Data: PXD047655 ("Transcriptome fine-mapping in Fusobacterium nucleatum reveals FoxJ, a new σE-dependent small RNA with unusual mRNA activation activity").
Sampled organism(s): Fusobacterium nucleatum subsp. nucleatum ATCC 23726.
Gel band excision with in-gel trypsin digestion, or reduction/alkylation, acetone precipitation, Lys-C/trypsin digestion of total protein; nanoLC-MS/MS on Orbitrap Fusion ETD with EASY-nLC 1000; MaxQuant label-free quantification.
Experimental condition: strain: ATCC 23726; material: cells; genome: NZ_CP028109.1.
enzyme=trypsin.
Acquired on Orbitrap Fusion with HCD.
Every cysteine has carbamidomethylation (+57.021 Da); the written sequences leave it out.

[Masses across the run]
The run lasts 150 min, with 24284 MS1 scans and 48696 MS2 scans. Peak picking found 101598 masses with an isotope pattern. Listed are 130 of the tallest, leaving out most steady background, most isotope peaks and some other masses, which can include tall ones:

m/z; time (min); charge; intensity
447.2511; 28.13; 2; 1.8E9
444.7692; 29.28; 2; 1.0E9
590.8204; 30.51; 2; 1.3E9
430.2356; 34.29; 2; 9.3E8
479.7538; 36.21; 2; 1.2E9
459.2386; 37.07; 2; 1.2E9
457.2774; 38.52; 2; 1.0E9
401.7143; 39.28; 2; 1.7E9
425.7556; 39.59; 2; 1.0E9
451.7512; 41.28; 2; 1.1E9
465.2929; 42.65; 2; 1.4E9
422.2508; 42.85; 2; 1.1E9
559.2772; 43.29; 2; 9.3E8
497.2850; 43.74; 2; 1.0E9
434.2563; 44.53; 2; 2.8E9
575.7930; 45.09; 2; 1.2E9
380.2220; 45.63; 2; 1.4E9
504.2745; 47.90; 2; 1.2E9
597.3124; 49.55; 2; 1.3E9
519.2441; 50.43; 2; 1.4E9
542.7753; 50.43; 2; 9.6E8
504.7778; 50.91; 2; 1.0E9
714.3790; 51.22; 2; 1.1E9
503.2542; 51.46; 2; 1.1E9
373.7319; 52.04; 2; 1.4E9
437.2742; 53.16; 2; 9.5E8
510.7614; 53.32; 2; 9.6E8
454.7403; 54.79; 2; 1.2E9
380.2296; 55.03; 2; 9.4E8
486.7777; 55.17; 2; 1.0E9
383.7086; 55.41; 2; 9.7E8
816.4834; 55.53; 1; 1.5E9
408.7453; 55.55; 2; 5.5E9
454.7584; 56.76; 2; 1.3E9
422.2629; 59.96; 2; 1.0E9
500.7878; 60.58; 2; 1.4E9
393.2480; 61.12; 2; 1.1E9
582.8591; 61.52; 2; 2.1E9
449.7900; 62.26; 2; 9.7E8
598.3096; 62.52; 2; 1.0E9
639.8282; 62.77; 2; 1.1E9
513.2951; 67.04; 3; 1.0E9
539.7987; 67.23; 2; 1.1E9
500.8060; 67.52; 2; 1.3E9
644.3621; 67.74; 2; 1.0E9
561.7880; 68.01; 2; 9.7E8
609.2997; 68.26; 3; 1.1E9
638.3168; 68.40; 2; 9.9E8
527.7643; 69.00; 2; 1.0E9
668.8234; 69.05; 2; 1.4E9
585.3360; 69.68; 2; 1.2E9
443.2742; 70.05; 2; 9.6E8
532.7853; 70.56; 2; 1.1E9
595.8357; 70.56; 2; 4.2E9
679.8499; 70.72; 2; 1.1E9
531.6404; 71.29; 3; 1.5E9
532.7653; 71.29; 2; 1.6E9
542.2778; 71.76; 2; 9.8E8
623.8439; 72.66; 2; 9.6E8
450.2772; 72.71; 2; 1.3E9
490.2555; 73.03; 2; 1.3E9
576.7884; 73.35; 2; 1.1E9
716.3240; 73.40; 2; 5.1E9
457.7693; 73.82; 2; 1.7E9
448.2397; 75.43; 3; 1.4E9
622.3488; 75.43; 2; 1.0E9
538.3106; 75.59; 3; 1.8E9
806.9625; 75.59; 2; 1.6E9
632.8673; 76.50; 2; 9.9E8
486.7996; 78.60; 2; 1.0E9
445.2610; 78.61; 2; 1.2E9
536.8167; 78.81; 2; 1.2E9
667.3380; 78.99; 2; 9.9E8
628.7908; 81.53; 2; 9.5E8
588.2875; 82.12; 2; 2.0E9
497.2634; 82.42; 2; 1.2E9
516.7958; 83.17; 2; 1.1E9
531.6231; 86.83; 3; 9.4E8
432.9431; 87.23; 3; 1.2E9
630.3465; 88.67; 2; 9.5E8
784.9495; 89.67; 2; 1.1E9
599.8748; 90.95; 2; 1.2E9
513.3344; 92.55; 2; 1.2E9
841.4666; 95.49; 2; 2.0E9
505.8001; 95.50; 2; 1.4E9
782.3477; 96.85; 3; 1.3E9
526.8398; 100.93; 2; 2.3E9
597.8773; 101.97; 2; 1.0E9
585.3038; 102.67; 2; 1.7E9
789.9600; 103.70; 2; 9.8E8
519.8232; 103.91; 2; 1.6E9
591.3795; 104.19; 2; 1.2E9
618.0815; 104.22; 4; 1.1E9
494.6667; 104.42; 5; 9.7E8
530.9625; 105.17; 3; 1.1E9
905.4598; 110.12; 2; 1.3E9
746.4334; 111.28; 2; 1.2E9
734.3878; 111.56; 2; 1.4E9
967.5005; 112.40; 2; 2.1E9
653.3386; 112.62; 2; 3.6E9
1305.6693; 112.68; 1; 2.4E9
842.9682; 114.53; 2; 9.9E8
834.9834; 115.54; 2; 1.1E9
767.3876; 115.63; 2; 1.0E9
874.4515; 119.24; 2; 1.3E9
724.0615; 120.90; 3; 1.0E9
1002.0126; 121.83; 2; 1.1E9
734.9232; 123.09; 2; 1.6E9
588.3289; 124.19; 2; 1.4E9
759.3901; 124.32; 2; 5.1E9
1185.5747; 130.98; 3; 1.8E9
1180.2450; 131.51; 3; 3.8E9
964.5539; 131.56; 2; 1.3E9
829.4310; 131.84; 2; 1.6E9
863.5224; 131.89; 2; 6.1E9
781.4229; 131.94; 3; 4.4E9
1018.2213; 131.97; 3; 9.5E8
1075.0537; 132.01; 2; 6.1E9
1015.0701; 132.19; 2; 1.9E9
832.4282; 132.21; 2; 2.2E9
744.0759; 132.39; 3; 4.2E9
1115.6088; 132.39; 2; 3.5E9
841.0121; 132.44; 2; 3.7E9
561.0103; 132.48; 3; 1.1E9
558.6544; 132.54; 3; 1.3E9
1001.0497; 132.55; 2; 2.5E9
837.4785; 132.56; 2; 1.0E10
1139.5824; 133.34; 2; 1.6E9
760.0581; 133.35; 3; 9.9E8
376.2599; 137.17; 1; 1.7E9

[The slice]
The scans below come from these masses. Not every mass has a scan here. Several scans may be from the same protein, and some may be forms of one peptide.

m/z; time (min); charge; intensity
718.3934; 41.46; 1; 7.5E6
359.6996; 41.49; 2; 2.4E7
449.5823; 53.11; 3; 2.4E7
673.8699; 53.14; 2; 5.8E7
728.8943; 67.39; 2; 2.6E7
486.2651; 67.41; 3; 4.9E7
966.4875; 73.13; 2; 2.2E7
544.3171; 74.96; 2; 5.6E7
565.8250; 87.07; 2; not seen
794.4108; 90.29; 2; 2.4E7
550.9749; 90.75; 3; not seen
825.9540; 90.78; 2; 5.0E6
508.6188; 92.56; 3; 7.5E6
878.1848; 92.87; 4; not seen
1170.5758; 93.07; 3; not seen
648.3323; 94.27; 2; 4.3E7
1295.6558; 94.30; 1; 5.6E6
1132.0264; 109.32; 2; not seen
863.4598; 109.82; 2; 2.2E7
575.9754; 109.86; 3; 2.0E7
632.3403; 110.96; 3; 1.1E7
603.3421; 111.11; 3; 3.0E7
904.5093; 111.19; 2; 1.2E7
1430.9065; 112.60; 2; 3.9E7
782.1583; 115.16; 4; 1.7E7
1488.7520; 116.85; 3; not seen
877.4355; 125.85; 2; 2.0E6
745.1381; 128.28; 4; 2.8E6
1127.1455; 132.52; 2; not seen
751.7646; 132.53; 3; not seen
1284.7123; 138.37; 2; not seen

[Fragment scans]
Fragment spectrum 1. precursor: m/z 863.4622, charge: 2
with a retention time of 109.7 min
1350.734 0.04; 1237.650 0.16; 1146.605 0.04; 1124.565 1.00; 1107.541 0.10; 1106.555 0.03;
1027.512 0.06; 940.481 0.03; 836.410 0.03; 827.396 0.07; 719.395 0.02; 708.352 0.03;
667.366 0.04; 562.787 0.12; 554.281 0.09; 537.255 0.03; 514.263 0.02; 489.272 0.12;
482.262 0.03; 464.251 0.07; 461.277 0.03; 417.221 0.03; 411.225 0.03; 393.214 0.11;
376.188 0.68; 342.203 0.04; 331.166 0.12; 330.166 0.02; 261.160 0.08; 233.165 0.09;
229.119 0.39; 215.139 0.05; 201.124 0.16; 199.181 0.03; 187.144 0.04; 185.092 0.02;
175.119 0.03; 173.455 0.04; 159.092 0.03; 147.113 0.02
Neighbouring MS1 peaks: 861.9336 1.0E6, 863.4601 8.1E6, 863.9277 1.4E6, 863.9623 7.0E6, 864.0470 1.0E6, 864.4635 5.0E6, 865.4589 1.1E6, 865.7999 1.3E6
Fragment ions: 175.119 = y1 | 417.221 = y3 | 554.281 = y4 | 667.366 = y5 | 827.396 = y6 | 940.481 = y7 | 1027.512 = y8 | 514.263 = y8 2+ | 1124.565 = y9 | 562.787 = y9 2+ | 1237.650 = y10 | 1350.734 = y11 | 229.119 = b2 | 376.188 = b3 | 489.272 = b4 | 537.255 = y4-NH3 | 1106.555 = y9-H2O | 1107.541 = y9-NH3 | 201.124 = a2 | 461.277 = a4 | 185.092 = int. PS | 233.165 = int. LF-CO | 261.160 = int. LF | 708.352 = int. PSLCIH
ID: DLFIIPSLCIHQNR
How sure: 0.99
Source protein: M18 family aminopeptidase (HMPREF0397_1392, D5RDV7)

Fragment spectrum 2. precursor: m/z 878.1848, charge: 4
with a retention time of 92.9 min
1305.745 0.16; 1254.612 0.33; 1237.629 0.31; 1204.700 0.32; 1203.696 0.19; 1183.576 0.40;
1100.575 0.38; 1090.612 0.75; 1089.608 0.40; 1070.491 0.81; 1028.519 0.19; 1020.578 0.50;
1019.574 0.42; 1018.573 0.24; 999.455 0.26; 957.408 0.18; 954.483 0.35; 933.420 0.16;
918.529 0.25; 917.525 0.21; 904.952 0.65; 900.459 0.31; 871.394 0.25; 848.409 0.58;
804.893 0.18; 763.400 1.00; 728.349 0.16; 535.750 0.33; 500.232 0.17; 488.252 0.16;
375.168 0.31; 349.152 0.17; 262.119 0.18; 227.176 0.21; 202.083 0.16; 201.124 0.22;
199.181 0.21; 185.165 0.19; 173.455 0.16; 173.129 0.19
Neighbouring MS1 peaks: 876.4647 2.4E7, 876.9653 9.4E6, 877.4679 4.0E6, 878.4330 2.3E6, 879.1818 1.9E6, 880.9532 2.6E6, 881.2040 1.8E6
Fragment ions: 763.400 = y6 | 900.459 = y7 | 1100.575 = y9 | 1237.629 = y10 | 804.893 = y14 2+ | 848.409 = y15 2+ | 904.952 = y16 2+ | 954.483 = y17 2+ | 201.124 = b2 | 871.394 = b7 | 999.455 = b8 | 500.232 = b8 2+ | 1070.491 = b9 | 535.750 = b9 2+ | 1183.576 = b10 | 1254.612 = b11 | 728.349 = b13 2+ | 173.129 = a2 | 202.083 = int. NS | 349.152 = int. NSF | 375.168 = int. PNY | 488.252 = int. PNYL
ID: LSFEEHQQALANSFVISNDAAHSIHPNYLEK
How sure: 0.99
Source protein: M18 family aminopeptidase (HMPREF0397_1392, D5RDV7)

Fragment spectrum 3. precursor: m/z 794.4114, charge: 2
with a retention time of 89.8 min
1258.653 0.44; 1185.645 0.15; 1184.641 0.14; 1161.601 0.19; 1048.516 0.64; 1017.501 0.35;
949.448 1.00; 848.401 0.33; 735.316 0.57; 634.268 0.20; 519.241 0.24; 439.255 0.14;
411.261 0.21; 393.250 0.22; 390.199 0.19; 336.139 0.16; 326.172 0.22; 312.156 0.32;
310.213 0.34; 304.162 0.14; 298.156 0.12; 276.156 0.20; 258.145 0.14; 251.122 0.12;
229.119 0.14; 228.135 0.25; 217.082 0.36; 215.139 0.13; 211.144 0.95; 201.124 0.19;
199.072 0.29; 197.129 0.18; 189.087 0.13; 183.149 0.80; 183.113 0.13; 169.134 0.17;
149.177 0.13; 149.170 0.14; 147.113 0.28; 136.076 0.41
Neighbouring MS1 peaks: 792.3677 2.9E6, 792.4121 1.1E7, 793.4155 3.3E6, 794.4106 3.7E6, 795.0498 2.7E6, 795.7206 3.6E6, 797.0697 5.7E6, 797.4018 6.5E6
Fragment ions: 147.113 = y1 | 276.156 = y2 | 390.199 = y3 | 519.241 = y4 | 634.268 = y5 | 735.316 = y6 | 848.401 = y7 | 949.448 = y8 | 1048.516 = y9 | 1161.601 = y10 | 1258.653 = y11 | 217.082 = b2 | 258.145 = y2-H2O | 199.072 = b2-H2O | 312.156 = b3-H2O | 189.087 = a2 | 183.113 = int. VT-H2O | 183.149 = int. LP-CO | 197.129 = int. TL-H2O | 201.124 = int. VT | 211.144 = int. LP | 215.139 = int. TL | 310.213 = int. PLV | 411.261 = int. PLVT
ID: DTLPLVTITDENEK
How sure: 0.99
Source protein: M18 family aminopeptidase (HMPREF0397_1392, D5RDV7)

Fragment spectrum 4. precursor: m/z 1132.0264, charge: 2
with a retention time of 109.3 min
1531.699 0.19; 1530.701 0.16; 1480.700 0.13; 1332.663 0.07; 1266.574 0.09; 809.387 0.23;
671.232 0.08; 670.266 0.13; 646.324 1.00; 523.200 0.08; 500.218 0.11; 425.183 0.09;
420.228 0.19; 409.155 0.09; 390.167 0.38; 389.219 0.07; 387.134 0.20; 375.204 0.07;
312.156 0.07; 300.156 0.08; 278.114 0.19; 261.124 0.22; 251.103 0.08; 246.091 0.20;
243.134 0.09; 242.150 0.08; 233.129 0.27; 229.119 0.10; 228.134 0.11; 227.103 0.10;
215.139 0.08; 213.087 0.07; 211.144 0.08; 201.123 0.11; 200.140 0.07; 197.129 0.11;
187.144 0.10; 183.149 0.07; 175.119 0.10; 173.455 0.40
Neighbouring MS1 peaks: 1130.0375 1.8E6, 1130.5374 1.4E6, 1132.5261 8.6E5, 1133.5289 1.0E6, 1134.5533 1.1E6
Fragment ions: 420.228 = y3 | 646.324 = y5 | 809.387 = y6 | 1266.574 = y10 | 1480.700 = y12 | 246.091 = b2 | 409.155 = b3 | 523.200 = b4 | 670.266 = b5 | 375.204 = int. NFI | 387.134 = int. PEC | 390.167 = int. YPE | 425.183 = int. YNF | 500.218 = int. PECL
ID: MNYNFITINDDIYPECLK
How sure: 0.99
Source protein: DNA protecting protein DprA (dprA, D5RCN2)

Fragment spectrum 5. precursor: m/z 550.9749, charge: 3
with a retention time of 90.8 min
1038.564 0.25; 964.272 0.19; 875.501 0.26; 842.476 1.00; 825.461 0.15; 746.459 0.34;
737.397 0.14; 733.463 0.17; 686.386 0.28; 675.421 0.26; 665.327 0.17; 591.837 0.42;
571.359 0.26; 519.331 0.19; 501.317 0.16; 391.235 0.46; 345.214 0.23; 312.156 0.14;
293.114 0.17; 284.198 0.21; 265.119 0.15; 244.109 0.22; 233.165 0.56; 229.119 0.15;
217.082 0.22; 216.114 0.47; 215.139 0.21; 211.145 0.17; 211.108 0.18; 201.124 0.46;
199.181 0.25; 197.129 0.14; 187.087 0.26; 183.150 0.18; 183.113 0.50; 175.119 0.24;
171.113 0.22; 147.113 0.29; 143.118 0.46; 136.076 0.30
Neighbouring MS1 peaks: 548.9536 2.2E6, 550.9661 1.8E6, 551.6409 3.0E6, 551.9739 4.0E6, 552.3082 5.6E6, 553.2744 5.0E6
Fragment ions: 147.113 = y1 | 391.235 = y3 | 519.331 = y4 | 675.421 = y6 | 746.459 = y7 | 875.501 = y8 | 1038.564 = y9 | 171.113 = b2 | 284.198 = b3 | 501.317 = y4-H2O | 143.118 = a2 | 136.076 = immonium Y
ID: GLILSEYEAGVKPFK
How sure: 0.99
Source protein: DNA protecting protein DprA (dprA, D5RCN2)

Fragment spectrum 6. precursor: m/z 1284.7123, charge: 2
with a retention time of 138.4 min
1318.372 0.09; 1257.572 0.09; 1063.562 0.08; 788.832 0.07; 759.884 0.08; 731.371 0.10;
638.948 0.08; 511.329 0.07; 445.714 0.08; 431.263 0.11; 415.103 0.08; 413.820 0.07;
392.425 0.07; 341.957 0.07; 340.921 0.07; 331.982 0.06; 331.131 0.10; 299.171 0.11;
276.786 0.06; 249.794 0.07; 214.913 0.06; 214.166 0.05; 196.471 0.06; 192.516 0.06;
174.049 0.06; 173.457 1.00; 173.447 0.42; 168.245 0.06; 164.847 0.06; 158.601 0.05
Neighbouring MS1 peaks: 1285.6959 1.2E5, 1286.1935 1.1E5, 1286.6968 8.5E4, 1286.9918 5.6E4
Fragment ions: none
ID: unassigned

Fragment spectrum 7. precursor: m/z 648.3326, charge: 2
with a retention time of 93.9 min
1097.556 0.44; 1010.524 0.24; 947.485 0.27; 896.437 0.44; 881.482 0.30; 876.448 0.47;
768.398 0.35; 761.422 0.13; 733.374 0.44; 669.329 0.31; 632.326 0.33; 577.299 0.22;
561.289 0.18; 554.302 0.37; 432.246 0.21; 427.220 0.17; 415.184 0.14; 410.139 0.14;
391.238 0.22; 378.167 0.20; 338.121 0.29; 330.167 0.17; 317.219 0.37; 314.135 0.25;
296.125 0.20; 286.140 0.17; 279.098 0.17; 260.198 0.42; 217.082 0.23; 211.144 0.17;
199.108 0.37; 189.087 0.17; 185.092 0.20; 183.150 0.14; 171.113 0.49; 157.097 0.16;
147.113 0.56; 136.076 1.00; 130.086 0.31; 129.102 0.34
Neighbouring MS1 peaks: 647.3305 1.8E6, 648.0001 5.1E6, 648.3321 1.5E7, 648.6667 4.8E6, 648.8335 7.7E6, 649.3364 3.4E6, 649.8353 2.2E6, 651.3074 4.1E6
Fragment ions: 147.113 = y1 | 260.198 = y2 | 391.238 = y3 | 554.302 = y4 | 669.329 = y5 | 768.398 = y6 | 881.482 = y7 | 1010.524 = y8 | 1097.556 = y9 | 199.108 = b2 | 286.140 = b3 | 415.184 = b4 | 129.102 = y1-H2O | 130.086 = y1-NH3 | 171.113 = a2 | 157.097 = int. PS-CO | 185.092 = int. PS | 189.087 = int. SE-CO | 217.082 = int. SE | 279.098 = int. DY | 296.125 = int. PSE-H2O | 314.135 = int. PSE | 330.167 = int. SEL | 378.167 = int. VDY | 410.139 = int. DYM | 427.220 = int. PSEL | 136.076 = immonium Y
ID: TPSELVDYMIK
How sure: 0.99
Source protein: Formate/nitrite transporter (fnt, D5RCF6)
Further peaks fit a co-eluting peptide: KGEYVALDAVYTAEDGLK (3+), giving 317.219 = y3 | 432.246 = y4 | 561.289 = y5 | 577.299 = b5 | 632.326 = y6 | 733.374 = y7 | 761.422 = b7 | 876.448 = b8 | 896.437 = y8 | 947.485 = b9

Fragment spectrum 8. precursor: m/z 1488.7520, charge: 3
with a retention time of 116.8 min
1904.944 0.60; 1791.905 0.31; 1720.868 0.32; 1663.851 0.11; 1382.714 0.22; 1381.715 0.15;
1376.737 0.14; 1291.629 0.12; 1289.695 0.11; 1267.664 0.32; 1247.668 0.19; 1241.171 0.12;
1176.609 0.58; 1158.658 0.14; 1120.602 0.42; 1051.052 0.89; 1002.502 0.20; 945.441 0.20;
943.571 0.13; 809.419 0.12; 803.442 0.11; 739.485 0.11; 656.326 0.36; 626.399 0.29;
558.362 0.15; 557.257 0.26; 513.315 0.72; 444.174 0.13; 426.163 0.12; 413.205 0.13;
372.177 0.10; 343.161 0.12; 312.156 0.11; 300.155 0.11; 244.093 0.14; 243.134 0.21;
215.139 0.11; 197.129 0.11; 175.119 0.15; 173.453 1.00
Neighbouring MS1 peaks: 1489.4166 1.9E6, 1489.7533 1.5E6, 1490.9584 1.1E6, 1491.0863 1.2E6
Fragment ions: none
ID: no peptide assigned

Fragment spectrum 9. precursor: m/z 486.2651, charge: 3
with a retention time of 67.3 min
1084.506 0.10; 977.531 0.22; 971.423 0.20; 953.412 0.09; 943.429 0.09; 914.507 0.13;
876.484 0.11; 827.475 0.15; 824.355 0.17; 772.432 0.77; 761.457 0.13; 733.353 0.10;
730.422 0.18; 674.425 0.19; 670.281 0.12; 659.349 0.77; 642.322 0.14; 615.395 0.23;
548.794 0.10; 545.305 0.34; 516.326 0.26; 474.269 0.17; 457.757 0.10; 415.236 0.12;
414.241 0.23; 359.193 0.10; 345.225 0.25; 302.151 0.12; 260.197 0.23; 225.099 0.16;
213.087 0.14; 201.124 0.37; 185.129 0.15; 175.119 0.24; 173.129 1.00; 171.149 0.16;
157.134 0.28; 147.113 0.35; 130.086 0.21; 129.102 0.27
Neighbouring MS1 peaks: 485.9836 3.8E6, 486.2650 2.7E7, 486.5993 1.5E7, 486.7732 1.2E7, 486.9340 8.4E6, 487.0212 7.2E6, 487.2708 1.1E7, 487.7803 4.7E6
Fragment ions: 147.113 = y1 | 260.197 = y2 | 674.425 = y6 | 761.457 = y7 | 876.484 = y8 | 977.531 = y9 | 185.129 = b2 | 1084.506 = b11 | 129.102 = y1-H2O | 130.086 = y1-NH3 | 548.794 = y10-H2O 2+ | 157.134 = a2 | 302.151 = int. PGF | 415.236 = int. PGFL
ID: IAASHTDSPGFLIK
How sure: 0.99
Source protein: M18 family aminopeptidase (HMPREF0397_1392, D5RDV7)

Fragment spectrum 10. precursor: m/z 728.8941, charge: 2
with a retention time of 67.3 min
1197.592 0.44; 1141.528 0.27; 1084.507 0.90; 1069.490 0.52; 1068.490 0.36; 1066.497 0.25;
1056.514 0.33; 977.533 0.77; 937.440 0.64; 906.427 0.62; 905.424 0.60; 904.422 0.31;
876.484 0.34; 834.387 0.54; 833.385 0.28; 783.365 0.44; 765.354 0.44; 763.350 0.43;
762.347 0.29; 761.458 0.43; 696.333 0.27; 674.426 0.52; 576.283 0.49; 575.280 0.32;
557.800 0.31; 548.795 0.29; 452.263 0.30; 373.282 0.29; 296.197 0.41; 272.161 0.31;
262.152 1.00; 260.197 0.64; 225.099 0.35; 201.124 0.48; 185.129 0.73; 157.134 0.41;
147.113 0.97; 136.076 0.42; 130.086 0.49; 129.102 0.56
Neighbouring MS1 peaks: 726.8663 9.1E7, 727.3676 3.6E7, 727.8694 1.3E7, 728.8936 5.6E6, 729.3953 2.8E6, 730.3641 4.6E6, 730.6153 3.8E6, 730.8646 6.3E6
Same neutral mass as scan 9, in a different charge state and at about the same time. Recurring here: scan 9's b2, b11, y1, y2, y6, y7, y8 and y9.
Fragment ions: 147.113 = y1 | 260.197 = y2 | 373.282 = y3 | 674.426 = y6 | 761.458 = y7 | 876.484 = y8 | 977.533 = y9 | 557.800 = y10 2+ | 185.129 = b2 | 696.333 = b7 | 783.365 = b8 | 937.440 = b10 | 1084.507 = b11 | 1197.592 = b12 | 129.102 = y1-H2O | 130.086 = y1-NH3 | 548.795 = y10-H2O 2+ | 765.354 = b8-H2O | 1066.497 = b11-H2O | 157.134 = a2 | 1056.514 = a11 | 225.099 = int. SH
ID: IAASHTDSPGFLIK
How sure: 0.99
Source protein: M18 family aminopeptidase (HMPREF0397_1392, D5RDV7)

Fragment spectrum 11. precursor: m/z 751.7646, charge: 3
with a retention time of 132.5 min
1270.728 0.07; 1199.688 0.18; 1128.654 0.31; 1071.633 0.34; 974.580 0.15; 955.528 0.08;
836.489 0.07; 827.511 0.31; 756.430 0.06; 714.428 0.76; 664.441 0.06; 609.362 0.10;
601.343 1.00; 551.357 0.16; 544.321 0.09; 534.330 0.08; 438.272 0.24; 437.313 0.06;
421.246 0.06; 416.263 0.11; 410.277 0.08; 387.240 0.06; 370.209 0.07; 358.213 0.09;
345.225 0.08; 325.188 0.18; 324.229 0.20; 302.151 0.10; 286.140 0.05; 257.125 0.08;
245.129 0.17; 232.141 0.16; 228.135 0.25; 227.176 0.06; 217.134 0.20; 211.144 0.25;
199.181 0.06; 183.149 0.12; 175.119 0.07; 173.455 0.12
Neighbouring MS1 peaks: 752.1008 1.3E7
Fragment ions: 175.119 = y1 | 232.141 = y2 | 345.225 = y3 | 416.263 = y4 | 544.321 = y5 | 601.343 = y6 | 714.428 = y7 | 827.511 = y8 | 974.580 = y9 | 1071.633 = y10 | 1128.654 = y11 | 1199.688 = y12 | 1270.728 = y13 | 228.135 = b2 | 325.188 = b3 | 438.272 = b4 | 551.357 = b5 | 664.441 = b6 | 836.489 = b8 | 421.246 = b4-NH3 | 534.330 = b5-NH3 | 410.277 = a4 | 183.149 = int. PL-CO | 199.181 = int. LI-CO | 211.144 = int. PL | 217.134 = int. PF-CO | 227.176 = int. LI | 245.129 = int. PF | 257.125 = int. GQA | 286.140 = int. LGD | 302.151 = int. GPF | 324.229 = int. PLI | 358.213 = int. PFI | 370.209 = int. LGQA | 437.313 = int. PLIL | 609.362 = int. PLILGD
ID: INPLILGDFAAGPFILGQAIGR
How sure: 0.99
Source protein: Phosphatidylglycerol--prolipoprotein diacylglyceryl transferase (lgt, Q8R6A3)

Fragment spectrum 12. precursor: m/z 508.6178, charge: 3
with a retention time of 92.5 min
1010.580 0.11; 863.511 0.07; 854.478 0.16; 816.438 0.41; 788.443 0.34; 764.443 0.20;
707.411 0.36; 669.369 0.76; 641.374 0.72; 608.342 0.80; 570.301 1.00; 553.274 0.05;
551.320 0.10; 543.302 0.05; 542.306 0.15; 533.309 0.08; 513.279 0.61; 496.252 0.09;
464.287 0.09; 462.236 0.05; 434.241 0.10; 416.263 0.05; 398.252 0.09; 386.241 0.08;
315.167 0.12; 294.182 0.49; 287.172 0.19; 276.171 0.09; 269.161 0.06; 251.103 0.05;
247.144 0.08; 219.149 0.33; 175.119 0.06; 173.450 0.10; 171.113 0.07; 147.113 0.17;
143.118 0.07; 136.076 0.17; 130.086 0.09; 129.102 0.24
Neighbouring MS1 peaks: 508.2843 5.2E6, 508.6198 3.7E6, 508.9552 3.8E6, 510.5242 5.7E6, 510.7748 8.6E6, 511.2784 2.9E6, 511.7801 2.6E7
Fragment ions: none
ID: no reliable match
Seems to contain ions of: RLGADGVFVGSGIFK (3+), giving 147.113 = y1 | 294.182 = y2 | 398.252 = b4 | 464.287 = y4 | 513.279 = b5 | 551.320 = y5 | 570.301 = b6 | 608.342 = y6 | 669.369 = b7 | 707.411 = y7 | 816.438 = b8 | 854.478 = y8

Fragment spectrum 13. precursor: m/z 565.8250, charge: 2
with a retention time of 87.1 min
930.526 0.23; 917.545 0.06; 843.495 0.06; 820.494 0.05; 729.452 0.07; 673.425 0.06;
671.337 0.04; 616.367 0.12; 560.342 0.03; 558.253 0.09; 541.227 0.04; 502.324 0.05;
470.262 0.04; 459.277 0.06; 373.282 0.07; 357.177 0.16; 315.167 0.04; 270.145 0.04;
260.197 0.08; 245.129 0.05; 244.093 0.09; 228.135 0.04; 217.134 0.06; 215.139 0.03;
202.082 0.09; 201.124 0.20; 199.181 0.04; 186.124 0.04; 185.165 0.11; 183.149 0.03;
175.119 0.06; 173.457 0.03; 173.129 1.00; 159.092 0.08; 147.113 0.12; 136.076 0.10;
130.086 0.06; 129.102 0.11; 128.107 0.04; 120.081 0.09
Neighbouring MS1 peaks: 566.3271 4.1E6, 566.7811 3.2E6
Fragment ions: 147.113 = y1 | 260.197 = y2 | 373.282 = y3 | 502.324 = y4 | 616.367 = y5 | 729.452 = y6 | 843.495 = y7 | 930.526 = y8 | 201.124 = b2 | 129.102 = y1-H2O | 130.086 = y1-NH3 | 270.145 = b3-H2O | 173.129 = a2 | 202.082 = int. SN | 228.135 = int. NI | 244.093 = int. NE | 315.167 = int. LSN | 357.177 = int. INE | 470.262 = int. INEL
ID: SLSNINELLK
How sure: 0.99
Source protein: DNA protecting protein DprA (dprA, D5RCN2)

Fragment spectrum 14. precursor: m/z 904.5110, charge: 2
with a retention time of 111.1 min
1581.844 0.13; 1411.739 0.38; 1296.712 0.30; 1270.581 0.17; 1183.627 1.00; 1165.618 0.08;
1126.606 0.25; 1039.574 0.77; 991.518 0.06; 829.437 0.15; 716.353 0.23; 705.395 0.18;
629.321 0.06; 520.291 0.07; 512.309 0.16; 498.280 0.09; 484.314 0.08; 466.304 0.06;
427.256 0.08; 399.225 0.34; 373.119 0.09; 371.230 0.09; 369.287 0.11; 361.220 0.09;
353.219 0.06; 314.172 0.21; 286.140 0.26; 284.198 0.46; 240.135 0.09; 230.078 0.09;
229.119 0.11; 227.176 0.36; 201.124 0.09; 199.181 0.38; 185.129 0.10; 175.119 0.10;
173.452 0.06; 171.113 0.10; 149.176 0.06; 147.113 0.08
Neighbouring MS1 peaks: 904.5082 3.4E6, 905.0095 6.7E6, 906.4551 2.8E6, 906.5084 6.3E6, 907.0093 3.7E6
Fragment ions: 175.119 = y1 | 361.220 = y3 | 498.280 = y4 | 629.321 = y5 | 716.353 = y6 | 829.437 = y7 | 1039.574 = y9 | 520.291 = y9 2+ | 1126.606 = y10 | 1183.627 = y11 | 1296.712 = y12 | 1411.739 = y13 | 1581.844 = y15 | 227.176 = b2 | 284.198 = b3 | 512.309 = b5 | 1165.618 = y11-H2O | 199.181 = a2 | 484.314 = a5 | 171.113 = int. LG | 201.124 = int. LS | 229.119 = int. ID | 286.140 = int. GID | 399.225 = int. LGID
ID: ILGIDIGSPLLSMHSVR
How sure: 0.99
Source protein: M18 family aminopeptidase (HMPREF0397_1392, D5RDV7)

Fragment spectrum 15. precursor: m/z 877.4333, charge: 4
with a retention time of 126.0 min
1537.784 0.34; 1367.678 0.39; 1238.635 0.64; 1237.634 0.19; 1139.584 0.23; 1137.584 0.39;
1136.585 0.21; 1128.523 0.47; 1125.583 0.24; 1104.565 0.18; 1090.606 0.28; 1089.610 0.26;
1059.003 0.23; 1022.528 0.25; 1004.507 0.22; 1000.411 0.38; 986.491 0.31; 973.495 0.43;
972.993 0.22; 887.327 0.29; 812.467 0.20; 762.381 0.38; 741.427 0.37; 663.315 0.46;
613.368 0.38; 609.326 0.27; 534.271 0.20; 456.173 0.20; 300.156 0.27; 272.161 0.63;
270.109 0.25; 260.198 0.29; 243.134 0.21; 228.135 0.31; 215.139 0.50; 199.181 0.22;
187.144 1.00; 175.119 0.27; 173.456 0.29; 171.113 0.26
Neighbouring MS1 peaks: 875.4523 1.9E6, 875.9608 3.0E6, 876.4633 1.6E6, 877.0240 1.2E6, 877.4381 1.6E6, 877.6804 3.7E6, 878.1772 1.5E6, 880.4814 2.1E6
Fragment ions: 1128.523 = y10 | 986.491 = b10 | 972.993 = b18 2+ | 1022.528 = b19 2+ | 1139.584 = b21 2+ | 1237.634 = b23 2+ | 973.495 = b18 2+ iso1
ID: DRGGSLITADLALEFNRDVYAVPGDVFSEYSK at M+2
How sure: 0.60
Source protein: DNA protecting protein DprA (dprA, D5RCN2), if the peptide is right

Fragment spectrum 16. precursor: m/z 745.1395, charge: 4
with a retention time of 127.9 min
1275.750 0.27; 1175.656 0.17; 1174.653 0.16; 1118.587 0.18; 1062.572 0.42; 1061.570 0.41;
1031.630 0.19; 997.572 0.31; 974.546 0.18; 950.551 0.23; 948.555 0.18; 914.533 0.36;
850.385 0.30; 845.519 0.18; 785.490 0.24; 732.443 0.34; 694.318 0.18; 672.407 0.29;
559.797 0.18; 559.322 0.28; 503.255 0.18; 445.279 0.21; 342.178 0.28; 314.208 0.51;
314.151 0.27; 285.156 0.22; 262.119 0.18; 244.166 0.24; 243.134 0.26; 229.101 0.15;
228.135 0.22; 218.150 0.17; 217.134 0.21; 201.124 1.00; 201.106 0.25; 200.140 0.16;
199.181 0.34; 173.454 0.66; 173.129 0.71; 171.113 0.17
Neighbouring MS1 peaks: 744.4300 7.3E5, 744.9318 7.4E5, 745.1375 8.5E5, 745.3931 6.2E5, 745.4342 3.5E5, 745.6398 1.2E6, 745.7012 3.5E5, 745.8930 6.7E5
Fragment ions: 244.166 = y2 | 732.443 = y6 | 845.519 = y7 | 1031.630 = y9 | 1275.750 = y11 | 171.113 = b2 | 285.156 = b3
ID: IGNFMN[Deamidated]GEVHGVPTFTPFSVIFNVKPK
How sure: 0.80
Next best: IGNFMNGEVHGVPTFTPFSVIFNVKPK at M+1 - 0.10
Source protein: Phosphatidylglycerol--prolipoprotein diacylglyceryl transferase (lgt, Q8R6A3)

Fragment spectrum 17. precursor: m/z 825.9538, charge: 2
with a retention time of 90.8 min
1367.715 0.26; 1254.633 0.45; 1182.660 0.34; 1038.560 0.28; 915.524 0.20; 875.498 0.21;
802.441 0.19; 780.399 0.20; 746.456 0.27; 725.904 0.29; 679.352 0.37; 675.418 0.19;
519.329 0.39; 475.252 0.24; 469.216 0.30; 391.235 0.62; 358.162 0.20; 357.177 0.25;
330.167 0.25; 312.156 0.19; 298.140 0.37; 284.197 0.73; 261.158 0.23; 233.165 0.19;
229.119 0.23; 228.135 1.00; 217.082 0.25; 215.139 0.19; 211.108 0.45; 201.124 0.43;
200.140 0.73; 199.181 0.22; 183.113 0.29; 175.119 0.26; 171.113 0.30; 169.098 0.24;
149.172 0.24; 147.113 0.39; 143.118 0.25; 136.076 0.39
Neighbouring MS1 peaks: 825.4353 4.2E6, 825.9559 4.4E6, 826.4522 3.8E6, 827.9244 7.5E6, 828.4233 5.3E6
The same neutral mass as scan 5, in a different charge state and at about the same time. Shared peaks include scan 5's b3, y1, y3, y4, y6, y7, y8 and y9.
Fragment ions: 147.113 = y1 | 391.235 = y3 | 519.329 = y4 | 675.418 = y6 | 746.456 = y7 | 875.498 = y8 | 1038.560 = y9 | 1254.633 = y11 | 1367.715 = y12 | 171.113 = b2 | 284.197 = b3 | 143.118 = a2 | 228.135 = int. AGV | 312.156 = int. LSE-H2O | 330.167 = int. LSE | 357.177 = int. EAGV | 136.076 = immonium Y
ID: GLILSEYEAGVKPFK
How sure: 0.90
Source protein: DNA protecting protein DprA (dprA, D5RCN2)

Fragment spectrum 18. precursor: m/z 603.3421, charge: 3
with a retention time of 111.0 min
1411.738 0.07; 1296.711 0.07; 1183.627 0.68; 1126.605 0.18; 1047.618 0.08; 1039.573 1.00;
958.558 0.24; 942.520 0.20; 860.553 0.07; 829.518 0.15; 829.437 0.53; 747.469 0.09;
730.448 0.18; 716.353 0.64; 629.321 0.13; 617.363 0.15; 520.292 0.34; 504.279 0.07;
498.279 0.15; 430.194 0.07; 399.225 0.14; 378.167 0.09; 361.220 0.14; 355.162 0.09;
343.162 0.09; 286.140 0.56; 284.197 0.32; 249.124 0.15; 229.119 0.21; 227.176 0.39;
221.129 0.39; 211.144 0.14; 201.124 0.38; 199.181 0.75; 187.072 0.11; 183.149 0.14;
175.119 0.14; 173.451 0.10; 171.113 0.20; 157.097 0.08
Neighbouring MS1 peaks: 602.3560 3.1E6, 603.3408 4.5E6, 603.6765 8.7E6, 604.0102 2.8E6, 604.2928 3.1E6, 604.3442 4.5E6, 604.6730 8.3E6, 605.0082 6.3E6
The same neutral mass as scan 14, in a different charge state and at about the same time. Shared peaks include that scan's y6, y7, y9, y9 2+, y10, y11, y12 and y13.
Fragment ions: 175.119 = y1 | 361.220 = y3 | 498.279 = y4 | 629.321 = y5 | 716.353 = y6 | 829.437 = y7 | 942.520 = y8 | 1039.573 = y9 | 520.292 = y9 2+ | 1126.605 = y10 | 1183.627 = y11 | 1296.711 = y12 | 1411.738 = y13 | 227.176 = b2 | 284.197 = b3 | 199.181 = a2 | 171.113 = int. LG | 183.149 = int. PL-CO | 201.124 = int. LS | 211.144 = int. PL | 229.119 = int. ID | 286.140 = int. GID | 399.225 = int. LGID
ID: ILGIDIGSPLLSMHSVR
How sure: 0.99
Source protein: M18 family aminopeptidase (HMPREF0397_1392, D5RDV7)
Further peaks fit a co-eluting peptide: TFEVILESLR (2+), giving 249.124 = b2 | 378.167 = b3 | 504.279 = y4 | 617.363 = y5 | 730.448 = y6 | 829.518 = y7 | 958.558 = y8

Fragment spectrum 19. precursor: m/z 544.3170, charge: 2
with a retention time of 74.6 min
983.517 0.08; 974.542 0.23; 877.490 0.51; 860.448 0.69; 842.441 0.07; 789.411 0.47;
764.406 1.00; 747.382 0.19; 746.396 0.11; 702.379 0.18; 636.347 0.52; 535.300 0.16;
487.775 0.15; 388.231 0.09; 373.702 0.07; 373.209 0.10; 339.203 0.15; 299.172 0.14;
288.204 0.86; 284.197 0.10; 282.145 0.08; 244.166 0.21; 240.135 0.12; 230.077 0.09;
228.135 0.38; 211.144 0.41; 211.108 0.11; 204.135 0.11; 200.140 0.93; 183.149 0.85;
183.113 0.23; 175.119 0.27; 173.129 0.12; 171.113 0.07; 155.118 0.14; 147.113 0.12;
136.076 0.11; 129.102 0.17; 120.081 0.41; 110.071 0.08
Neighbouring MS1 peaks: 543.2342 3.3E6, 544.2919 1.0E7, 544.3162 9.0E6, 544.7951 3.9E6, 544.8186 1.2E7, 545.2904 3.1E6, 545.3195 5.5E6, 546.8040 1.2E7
Fragment ions: 175.119 = y1 | 388.231 = y3 | 535.300 = y4 | 636.347 = y5 | 764.406 = y6 | 877.490 = y7 | 974.542 = y8 | 487.775 = y8 2+ | 211.144 = b2 | 746.396 = y6-H2O | 747.382 = y6-NH3 | 373.702 = y6-H2O 2+ | 183.149 = a2 | 339.203 = int. PIQ | 120.081 = immonium F
ID: IPIQTFVNR
How sure: 0.99
Source protein: M18 family aminopeptidase (HMPREF0397_1392, D5RDV7)
Further peaks fit a co-eluting peptide: NLASGLEDIR (2+), giving 228.135 = b2 | 288.204 = y2 | 299.172 = b3 | 702.379 = y6 | 789.411 = y7 | 860.448 = y8

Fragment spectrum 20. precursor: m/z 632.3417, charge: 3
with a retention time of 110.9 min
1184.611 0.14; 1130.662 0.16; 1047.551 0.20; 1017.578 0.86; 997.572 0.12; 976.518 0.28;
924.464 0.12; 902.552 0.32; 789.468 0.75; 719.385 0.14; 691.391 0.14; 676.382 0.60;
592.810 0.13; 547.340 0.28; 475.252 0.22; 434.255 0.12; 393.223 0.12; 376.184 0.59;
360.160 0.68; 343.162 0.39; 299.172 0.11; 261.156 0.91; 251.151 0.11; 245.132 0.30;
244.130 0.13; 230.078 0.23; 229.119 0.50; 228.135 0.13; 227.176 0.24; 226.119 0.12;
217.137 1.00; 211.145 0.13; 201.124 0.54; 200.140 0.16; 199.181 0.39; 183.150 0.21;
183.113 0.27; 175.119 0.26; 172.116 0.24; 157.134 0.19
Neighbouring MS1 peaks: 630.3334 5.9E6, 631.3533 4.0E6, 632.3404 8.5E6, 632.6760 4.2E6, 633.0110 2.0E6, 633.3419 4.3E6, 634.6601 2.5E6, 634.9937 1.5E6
Fragment ions: 261.156 = y2 | 376.184 = y3 | 475.252 = y4 | 1047.551 = y10 | 1184.611 = y11 | 592.810 = y11 2+ | 229.119 = b2 | 343.162 = b3 | 976.518 = b10 | 244.130 = y2-NH3 | 201.124 = a2 | 299.172 = int. NLA | 393.223 = int. AALH
ID: LDNLAALHAGLMSLVDNK
How sure: 0.90
Source protein: M18 family aminopeptidase (HMPREF0397_1392, D5RDV7) (or a close relative)

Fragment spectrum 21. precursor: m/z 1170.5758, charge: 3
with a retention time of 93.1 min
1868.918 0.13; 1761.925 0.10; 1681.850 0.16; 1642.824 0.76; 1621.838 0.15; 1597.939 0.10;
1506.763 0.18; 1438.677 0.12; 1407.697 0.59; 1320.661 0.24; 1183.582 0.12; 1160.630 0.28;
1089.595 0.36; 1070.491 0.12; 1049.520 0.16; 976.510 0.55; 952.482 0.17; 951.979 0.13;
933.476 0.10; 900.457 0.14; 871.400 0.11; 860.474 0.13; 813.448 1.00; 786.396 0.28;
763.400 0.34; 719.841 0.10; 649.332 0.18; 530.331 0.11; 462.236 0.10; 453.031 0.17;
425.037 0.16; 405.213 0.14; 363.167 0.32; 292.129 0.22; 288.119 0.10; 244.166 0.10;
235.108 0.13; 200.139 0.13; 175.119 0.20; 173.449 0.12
Same neutral mass as scan 2, in a different charge state and at about the same time. The peaks in common include scan 2's b7, b9, b10, y6 and y7.
Fragment ions: 763.400 = y6 | 900.457 = y7 | 871.400 = b7 | 1070.491 = b9 | 1183.582 = b10 | 363.167 = b6-H2O 2+ | 1438.677 = b13-NH3 | 719.841 = b13-NH3 2+
ID: LSFEEHQQALANSFVISNDAAHSIHPNYLEK
How sure: 0.60
Source protein: M18 family aminopeptidase (HMPREF0397_1392, D5RDV7), if the peptide is right

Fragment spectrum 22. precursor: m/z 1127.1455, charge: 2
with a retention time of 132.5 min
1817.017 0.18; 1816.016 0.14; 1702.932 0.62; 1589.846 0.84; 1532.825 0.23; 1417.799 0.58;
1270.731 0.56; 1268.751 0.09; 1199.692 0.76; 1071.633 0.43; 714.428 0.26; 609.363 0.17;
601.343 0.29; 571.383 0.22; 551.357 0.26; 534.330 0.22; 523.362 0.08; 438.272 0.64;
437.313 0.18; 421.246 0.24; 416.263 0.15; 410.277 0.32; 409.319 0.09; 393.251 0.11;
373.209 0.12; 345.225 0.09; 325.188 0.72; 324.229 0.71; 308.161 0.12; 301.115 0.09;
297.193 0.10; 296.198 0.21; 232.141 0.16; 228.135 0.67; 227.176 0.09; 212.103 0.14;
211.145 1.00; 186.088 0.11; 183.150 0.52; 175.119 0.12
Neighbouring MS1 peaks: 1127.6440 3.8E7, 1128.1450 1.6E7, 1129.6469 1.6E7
The same neutral mass as scan 11, at another charge and at about the same time. Recurring here: that scan's y2, y3, y4, y6, y7, y10, y12 and y13.
Fragment ions: 175.119 = y1 | 232.141 = y2 | 345.225 = y3 | 416.263 = y4 | 601.343 = y6 | 714.428 = y7 | 1071.633 = y10 | 1199.692 = y12 | 1270.731 = y13 | 1417.799 = y14 | 1532.825 = y15 | 1589.846 = y16 | 1702.932 = y17 | 1816.016 = y18 | 228.135 = b2 | 325.188 = b3 | 438.272 = b4 | 551.357 = b5 | 308.161 = b3-NH3 | 421.246 = b4-NH3 | 534.330 = b5-NH3 | 297.193 = a3 | 410.277 = a4 | 523.362 = a5 | 183.150 = int. PL-CO | 186.088 = int. GQ | 211.145 = int. PL | 212.103 = int. NP | 227.176 = int. LI | 324.229 = int. PLI | 437.313 = int. PLIL | 609.363 = int. PLILGD | 1817.017 = y18 iso1
ID: INPLILGDFAAGPFILGQAIGR
How sure: 0.98
Source protein: Phosphatidylglycerol--prolipoprotein diacylglyceryl transferase (lgt, Q8R6A3)

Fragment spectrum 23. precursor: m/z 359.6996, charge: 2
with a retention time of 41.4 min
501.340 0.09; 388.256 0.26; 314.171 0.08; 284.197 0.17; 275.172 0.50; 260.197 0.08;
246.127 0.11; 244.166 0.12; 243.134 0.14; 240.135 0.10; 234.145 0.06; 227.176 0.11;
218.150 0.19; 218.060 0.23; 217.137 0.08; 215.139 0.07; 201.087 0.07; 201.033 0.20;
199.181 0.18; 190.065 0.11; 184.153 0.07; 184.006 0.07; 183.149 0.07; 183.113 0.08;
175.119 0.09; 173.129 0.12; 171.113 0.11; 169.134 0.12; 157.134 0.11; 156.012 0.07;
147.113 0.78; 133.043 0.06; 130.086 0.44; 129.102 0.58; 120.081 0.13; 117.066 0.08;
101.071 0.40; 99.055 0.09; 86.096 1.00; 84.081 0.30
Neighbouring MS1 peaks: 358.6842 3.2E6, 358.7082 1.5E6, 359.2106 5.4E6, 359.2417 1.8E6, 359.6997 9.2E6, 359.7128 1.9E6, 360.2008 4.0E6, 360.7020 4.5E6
Fragment ions: 147.113 = y1 | 218.150 = y2 | 275.172 = y3 | 388.256 = y4 | 501.340 = y5 | 218.060 = b2 | 129.102 = y1-H2O | 130.086 = y1-NH3 | 190.065 = a2 | 171.113 = int. LG | 199.181 = int. LL-CO | 227.176 = int. LL | 284.197 = int. LLG | 84.081 = immonium K-NH3 | 86.096 = immonium L/I | 133.043 = immonium C(cam)
ID: GCLLGAK
How sure: 0.99
Source protein: M18 family aminopeptidase (HMPREF0397_1392, D5RDV7)

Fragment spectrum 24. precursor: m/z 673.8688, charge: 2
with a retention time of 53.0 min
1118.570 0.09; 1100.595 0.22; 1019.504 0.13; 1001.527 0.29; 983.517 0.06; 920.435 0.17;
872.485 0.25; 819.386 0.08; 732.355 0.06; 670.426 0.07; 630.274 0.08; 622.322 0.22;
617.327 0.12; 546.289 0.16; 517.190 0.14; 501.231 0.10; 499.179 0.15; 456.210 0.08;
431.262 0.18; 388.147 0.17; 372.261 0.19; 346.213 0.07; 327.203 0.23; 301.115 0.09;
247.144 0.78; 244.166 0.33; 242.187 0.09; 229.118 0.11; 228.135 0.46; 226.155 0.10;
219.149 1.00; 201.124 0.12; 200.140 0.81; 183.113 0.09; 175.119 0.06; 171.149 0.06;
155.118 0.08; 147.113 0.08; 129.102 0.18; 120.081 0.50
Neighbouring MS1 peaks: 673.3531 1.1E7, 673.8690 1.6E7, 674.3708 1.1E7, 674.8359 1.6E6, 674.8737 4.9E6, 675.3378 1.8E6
Fragment ions: 147.113 = y1 | 244.166 = y2 | 372.261 = y3 | 670.426 = y6 | 872.485 = y8 | 1001.527 = y9 | 1100.595 = y10 | 247.144 = b2 | 346.213 = b3 | 129.102 = y1-H2O | 226.155 = y2-H2O | 327.203 = y6-NH3 2+ | 983.517 = y9-H2O | 219.149 = a2 | 201.124 = int. VE-CO | 229.118 = int. VE | 242.187 = int. LK | 301.115 = int. DNA | 388.147 = int. SDNA | 120.081 = immonium F
ID: VFVESDNALKPK
How sure: 0.99
Source protein: M18 family aminopeptidase (HMPREF0397_1392, D5RDV7)

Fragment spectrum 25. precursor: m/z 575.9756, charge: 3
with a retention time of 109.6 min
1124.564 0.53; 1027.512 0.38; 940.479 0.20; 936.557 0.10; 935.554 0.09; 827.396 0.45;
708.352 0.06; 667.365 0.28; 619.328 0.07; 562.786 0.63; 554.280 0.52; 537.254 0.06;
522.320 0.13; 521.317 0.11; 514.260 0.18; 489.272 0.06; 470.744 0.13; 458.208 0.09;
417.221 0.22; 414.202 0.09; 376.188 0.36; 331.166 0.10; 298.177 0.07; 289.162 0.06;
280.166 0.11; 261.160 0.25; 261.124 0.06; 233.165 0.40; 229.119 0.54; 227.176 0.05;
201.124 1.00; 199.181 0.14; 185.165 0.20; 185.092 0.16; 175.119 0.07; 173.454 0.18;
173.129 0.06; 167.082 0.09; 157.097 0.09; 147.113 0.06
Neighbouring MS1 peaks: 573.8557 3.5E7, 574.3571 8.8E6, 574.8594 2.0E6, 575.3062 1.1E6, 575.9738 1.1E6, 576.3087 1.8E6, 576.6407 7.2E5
The same neutral mass as scan 1, in a different charge state and at about the same time. Recurring here: that scan's y4, y5, y6, y7, y8, y8 2+, y9 and y9 2+.
Fragment ions: 175.119 = y1 | 289.162 = y2 | 417.221 = y3 | 554.280 = y4 | 667.365 = y5 | 827.396 = y6 | 414.202 = y6 2+ | 940.479 = y7 | 470.744 = y7 2+ | 1027.512 = y8 | 514.260 = y8 2+ | 1124.564 = y9 | 562.786 = y9 2+ | 619.328 = y10 2+ | 229.119 = b2 | 376.188 = b3 | 489.272 = b4 | 537.254 = y4-NH3 | 201.124 = a2 | 157.097 = int. PS-CO | 167.082 = int. PS-H2O | 185.092 = int. PS | 199.181 = int. II-CO | 227.176 = int. II | 233.165 = int. LF-CO | 261.160 = int. LF | 280.166 = int. IPS-H2O | 298.177 = int. IPS | 458.208 = int. PSLC | 708.352 = int. PSLCIH
ID: DLFIIPSLCIHQNR
How sure: 0.99
Source protein: M18 family aminopeptidase (HMPREF0397_1392, D5RDV7)

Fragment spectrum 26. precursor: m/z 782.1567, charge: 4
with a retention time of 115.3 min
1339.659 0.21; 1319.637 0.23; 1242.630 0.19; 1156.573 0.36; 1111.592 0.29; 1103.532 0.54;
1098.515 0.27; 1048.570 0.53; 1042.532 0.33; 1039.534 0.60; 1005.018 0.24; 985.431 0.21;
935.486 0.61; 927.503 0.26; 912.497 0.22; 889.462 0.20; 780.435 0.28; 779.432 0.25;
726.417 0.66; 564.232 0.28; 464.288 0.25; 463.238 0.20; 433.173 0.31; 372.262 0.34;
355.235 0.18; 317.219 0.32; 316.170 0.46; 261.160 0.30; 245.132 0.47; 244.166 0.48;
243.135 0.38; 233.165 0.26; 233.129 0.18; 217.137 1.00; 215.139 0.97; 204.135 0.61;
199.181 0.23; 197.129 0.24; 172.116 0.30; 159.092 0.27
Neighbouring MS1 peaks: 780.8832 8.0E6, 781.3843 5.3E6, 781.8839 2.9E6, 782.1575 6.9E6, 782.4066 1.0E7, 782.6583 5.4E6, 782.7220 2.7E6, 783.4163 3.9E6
Fragment ions: none
ID: no reliable match
Seems to contain ions of: MIAFIGGAQINPYGDLNSTIIGDDYIKPK (4+), giving 244.166 = y2 | 245.132 = b2 | 316.170 = b3 | 372.262 = y3 | 463.238 = b4 | 889.462 = b9 | 935.486 = y8 | 1048.570 = y9

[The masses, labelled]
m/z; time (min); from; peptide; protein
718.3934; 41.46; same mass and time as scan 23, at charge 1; GCLLGAK; M18 family aminopeptidase (D5RDV7)
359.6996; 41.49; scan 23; GCLLGAK; M18 family aminopeptidase (D5RDV7)
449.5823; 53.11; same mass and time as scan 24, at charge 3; VFVESDNALKPK; M18 family aminopeptidase (D5RDV7)
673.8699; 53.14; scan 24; VFVESDNALKPK; M18 family aminopeptidase (D5RDV7)
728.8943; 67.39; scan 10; IAASHTDSPGFLIK; M18 family aminopeptidase (D5RDV7)
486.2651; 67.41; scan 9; IAASHTDSPGFLIK; M18 family aminopeptidase (D5RDV7)
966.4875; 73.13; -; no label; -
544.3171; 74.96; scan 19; IPIQTFVNR; M18 family aminopeptidase (D5RDV7)
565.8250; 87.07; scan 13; SLSNINELLK; dprA
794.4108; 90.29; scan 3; DTLPLVTITDENEK; M18 family aminopeptidase (D5RDV7)
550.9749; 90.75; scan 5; GLILSEYEAGVKPFK; dprA
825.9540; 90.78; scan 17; GLILSEYEAGVKPFK; dprA
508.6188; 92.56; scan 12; no label; -
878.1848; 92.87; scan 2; LSFEEHQQALANSFVISNDAAHSIHPNYLEK; M18 family aminopeptidase (D5RDV7)
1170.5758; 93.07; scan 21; LSFEEHQQALANSFVISNDAAHSIHPNYLEK (uncertain); M18 family aminopeptidase (D5RDV7), if the peptide is right
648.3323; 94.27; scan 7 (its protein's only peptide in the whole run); TPSELVDYMIK; fnt (rests on one peptide)
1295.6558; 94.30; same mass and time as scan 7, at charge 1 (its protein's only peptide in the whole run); TPSELVDYMIK; fnt (rests on one peptide)
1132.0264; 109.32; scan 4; MNYNFITINDDIYPECLK; dprA
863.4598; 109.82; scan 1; DLFIIPSLCIHQNR; M18 family aminopeptidase (D5RDV7)
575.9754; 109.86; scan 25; DLFIIPSLCIHQNR; M18 family aminopeptidase (D5RDV7)
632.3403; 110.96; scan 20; LDNLAALHAGLMSLVDNK; M18 family aminopeptidase (D5RDV7) (or a close relative)
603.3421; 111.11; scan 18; ILGIDIGSPLLSMHSVR; M18 family aminopeptidase (D5RDV7)
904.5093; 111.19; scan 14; ILGIDIGSPLLSMHSVR; M18 family aminopeptidase (D5RDV7)
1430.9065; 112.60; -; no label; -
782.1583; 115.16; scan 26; no label; -
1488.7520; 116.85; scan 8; no label; -
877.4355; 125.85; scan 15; DRGGSLITADLALEFNRDVYAVPGDVFSEYSK at M+2 (uncertain); dprA, if the peptide is right
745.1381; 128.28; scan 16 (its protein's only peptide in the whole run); IGNFMN[Deamidated]GEVHGVPTFTPFSVIFNVKPK (uncertain); lgt (rests on one peptide)
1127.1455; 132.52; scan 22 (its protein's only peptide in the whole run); INPLILGDFAAGPFILGQAIGR; lgt (rests on one peptide)
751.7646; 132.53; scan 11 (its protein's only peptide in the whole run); INPLILGDFAAGPFILGQAIGR; lgt (rests on one peptide)
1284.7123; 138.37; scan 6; no label; -

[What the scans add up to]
- Scans 1, 2, 3, 9, 10, 14, 18, 19, 20, 23, 24 and 25: 9 peptides of M18 family aminopeptidase (HMPREF0397_1392, D5RDV7). These scans cover residues 79-92, 129-140, 149-162, 175-188, 219-225, 234-251, 293-323, 365-373 and 392-408 of its 429 residues. 1 of the peptides could also come from a close relative. Scan 21 may belong here too.
- Scans 4, 5, 13 and 17: 3 peptides of DNA protecting protein DprA (dprA, D5RCN2). These scans cover residues 5-22, 126-140 and 208-217 of its 288 residues. Scan 15 may belong here too.
- Scans 11, 16 and 22: 2 peptides of Phosphatidylglycerol--prolipoprotein diacylglyceryl transferase (lgt, Q8R6A3). These scans cover residues 109-157 of its 288 residues.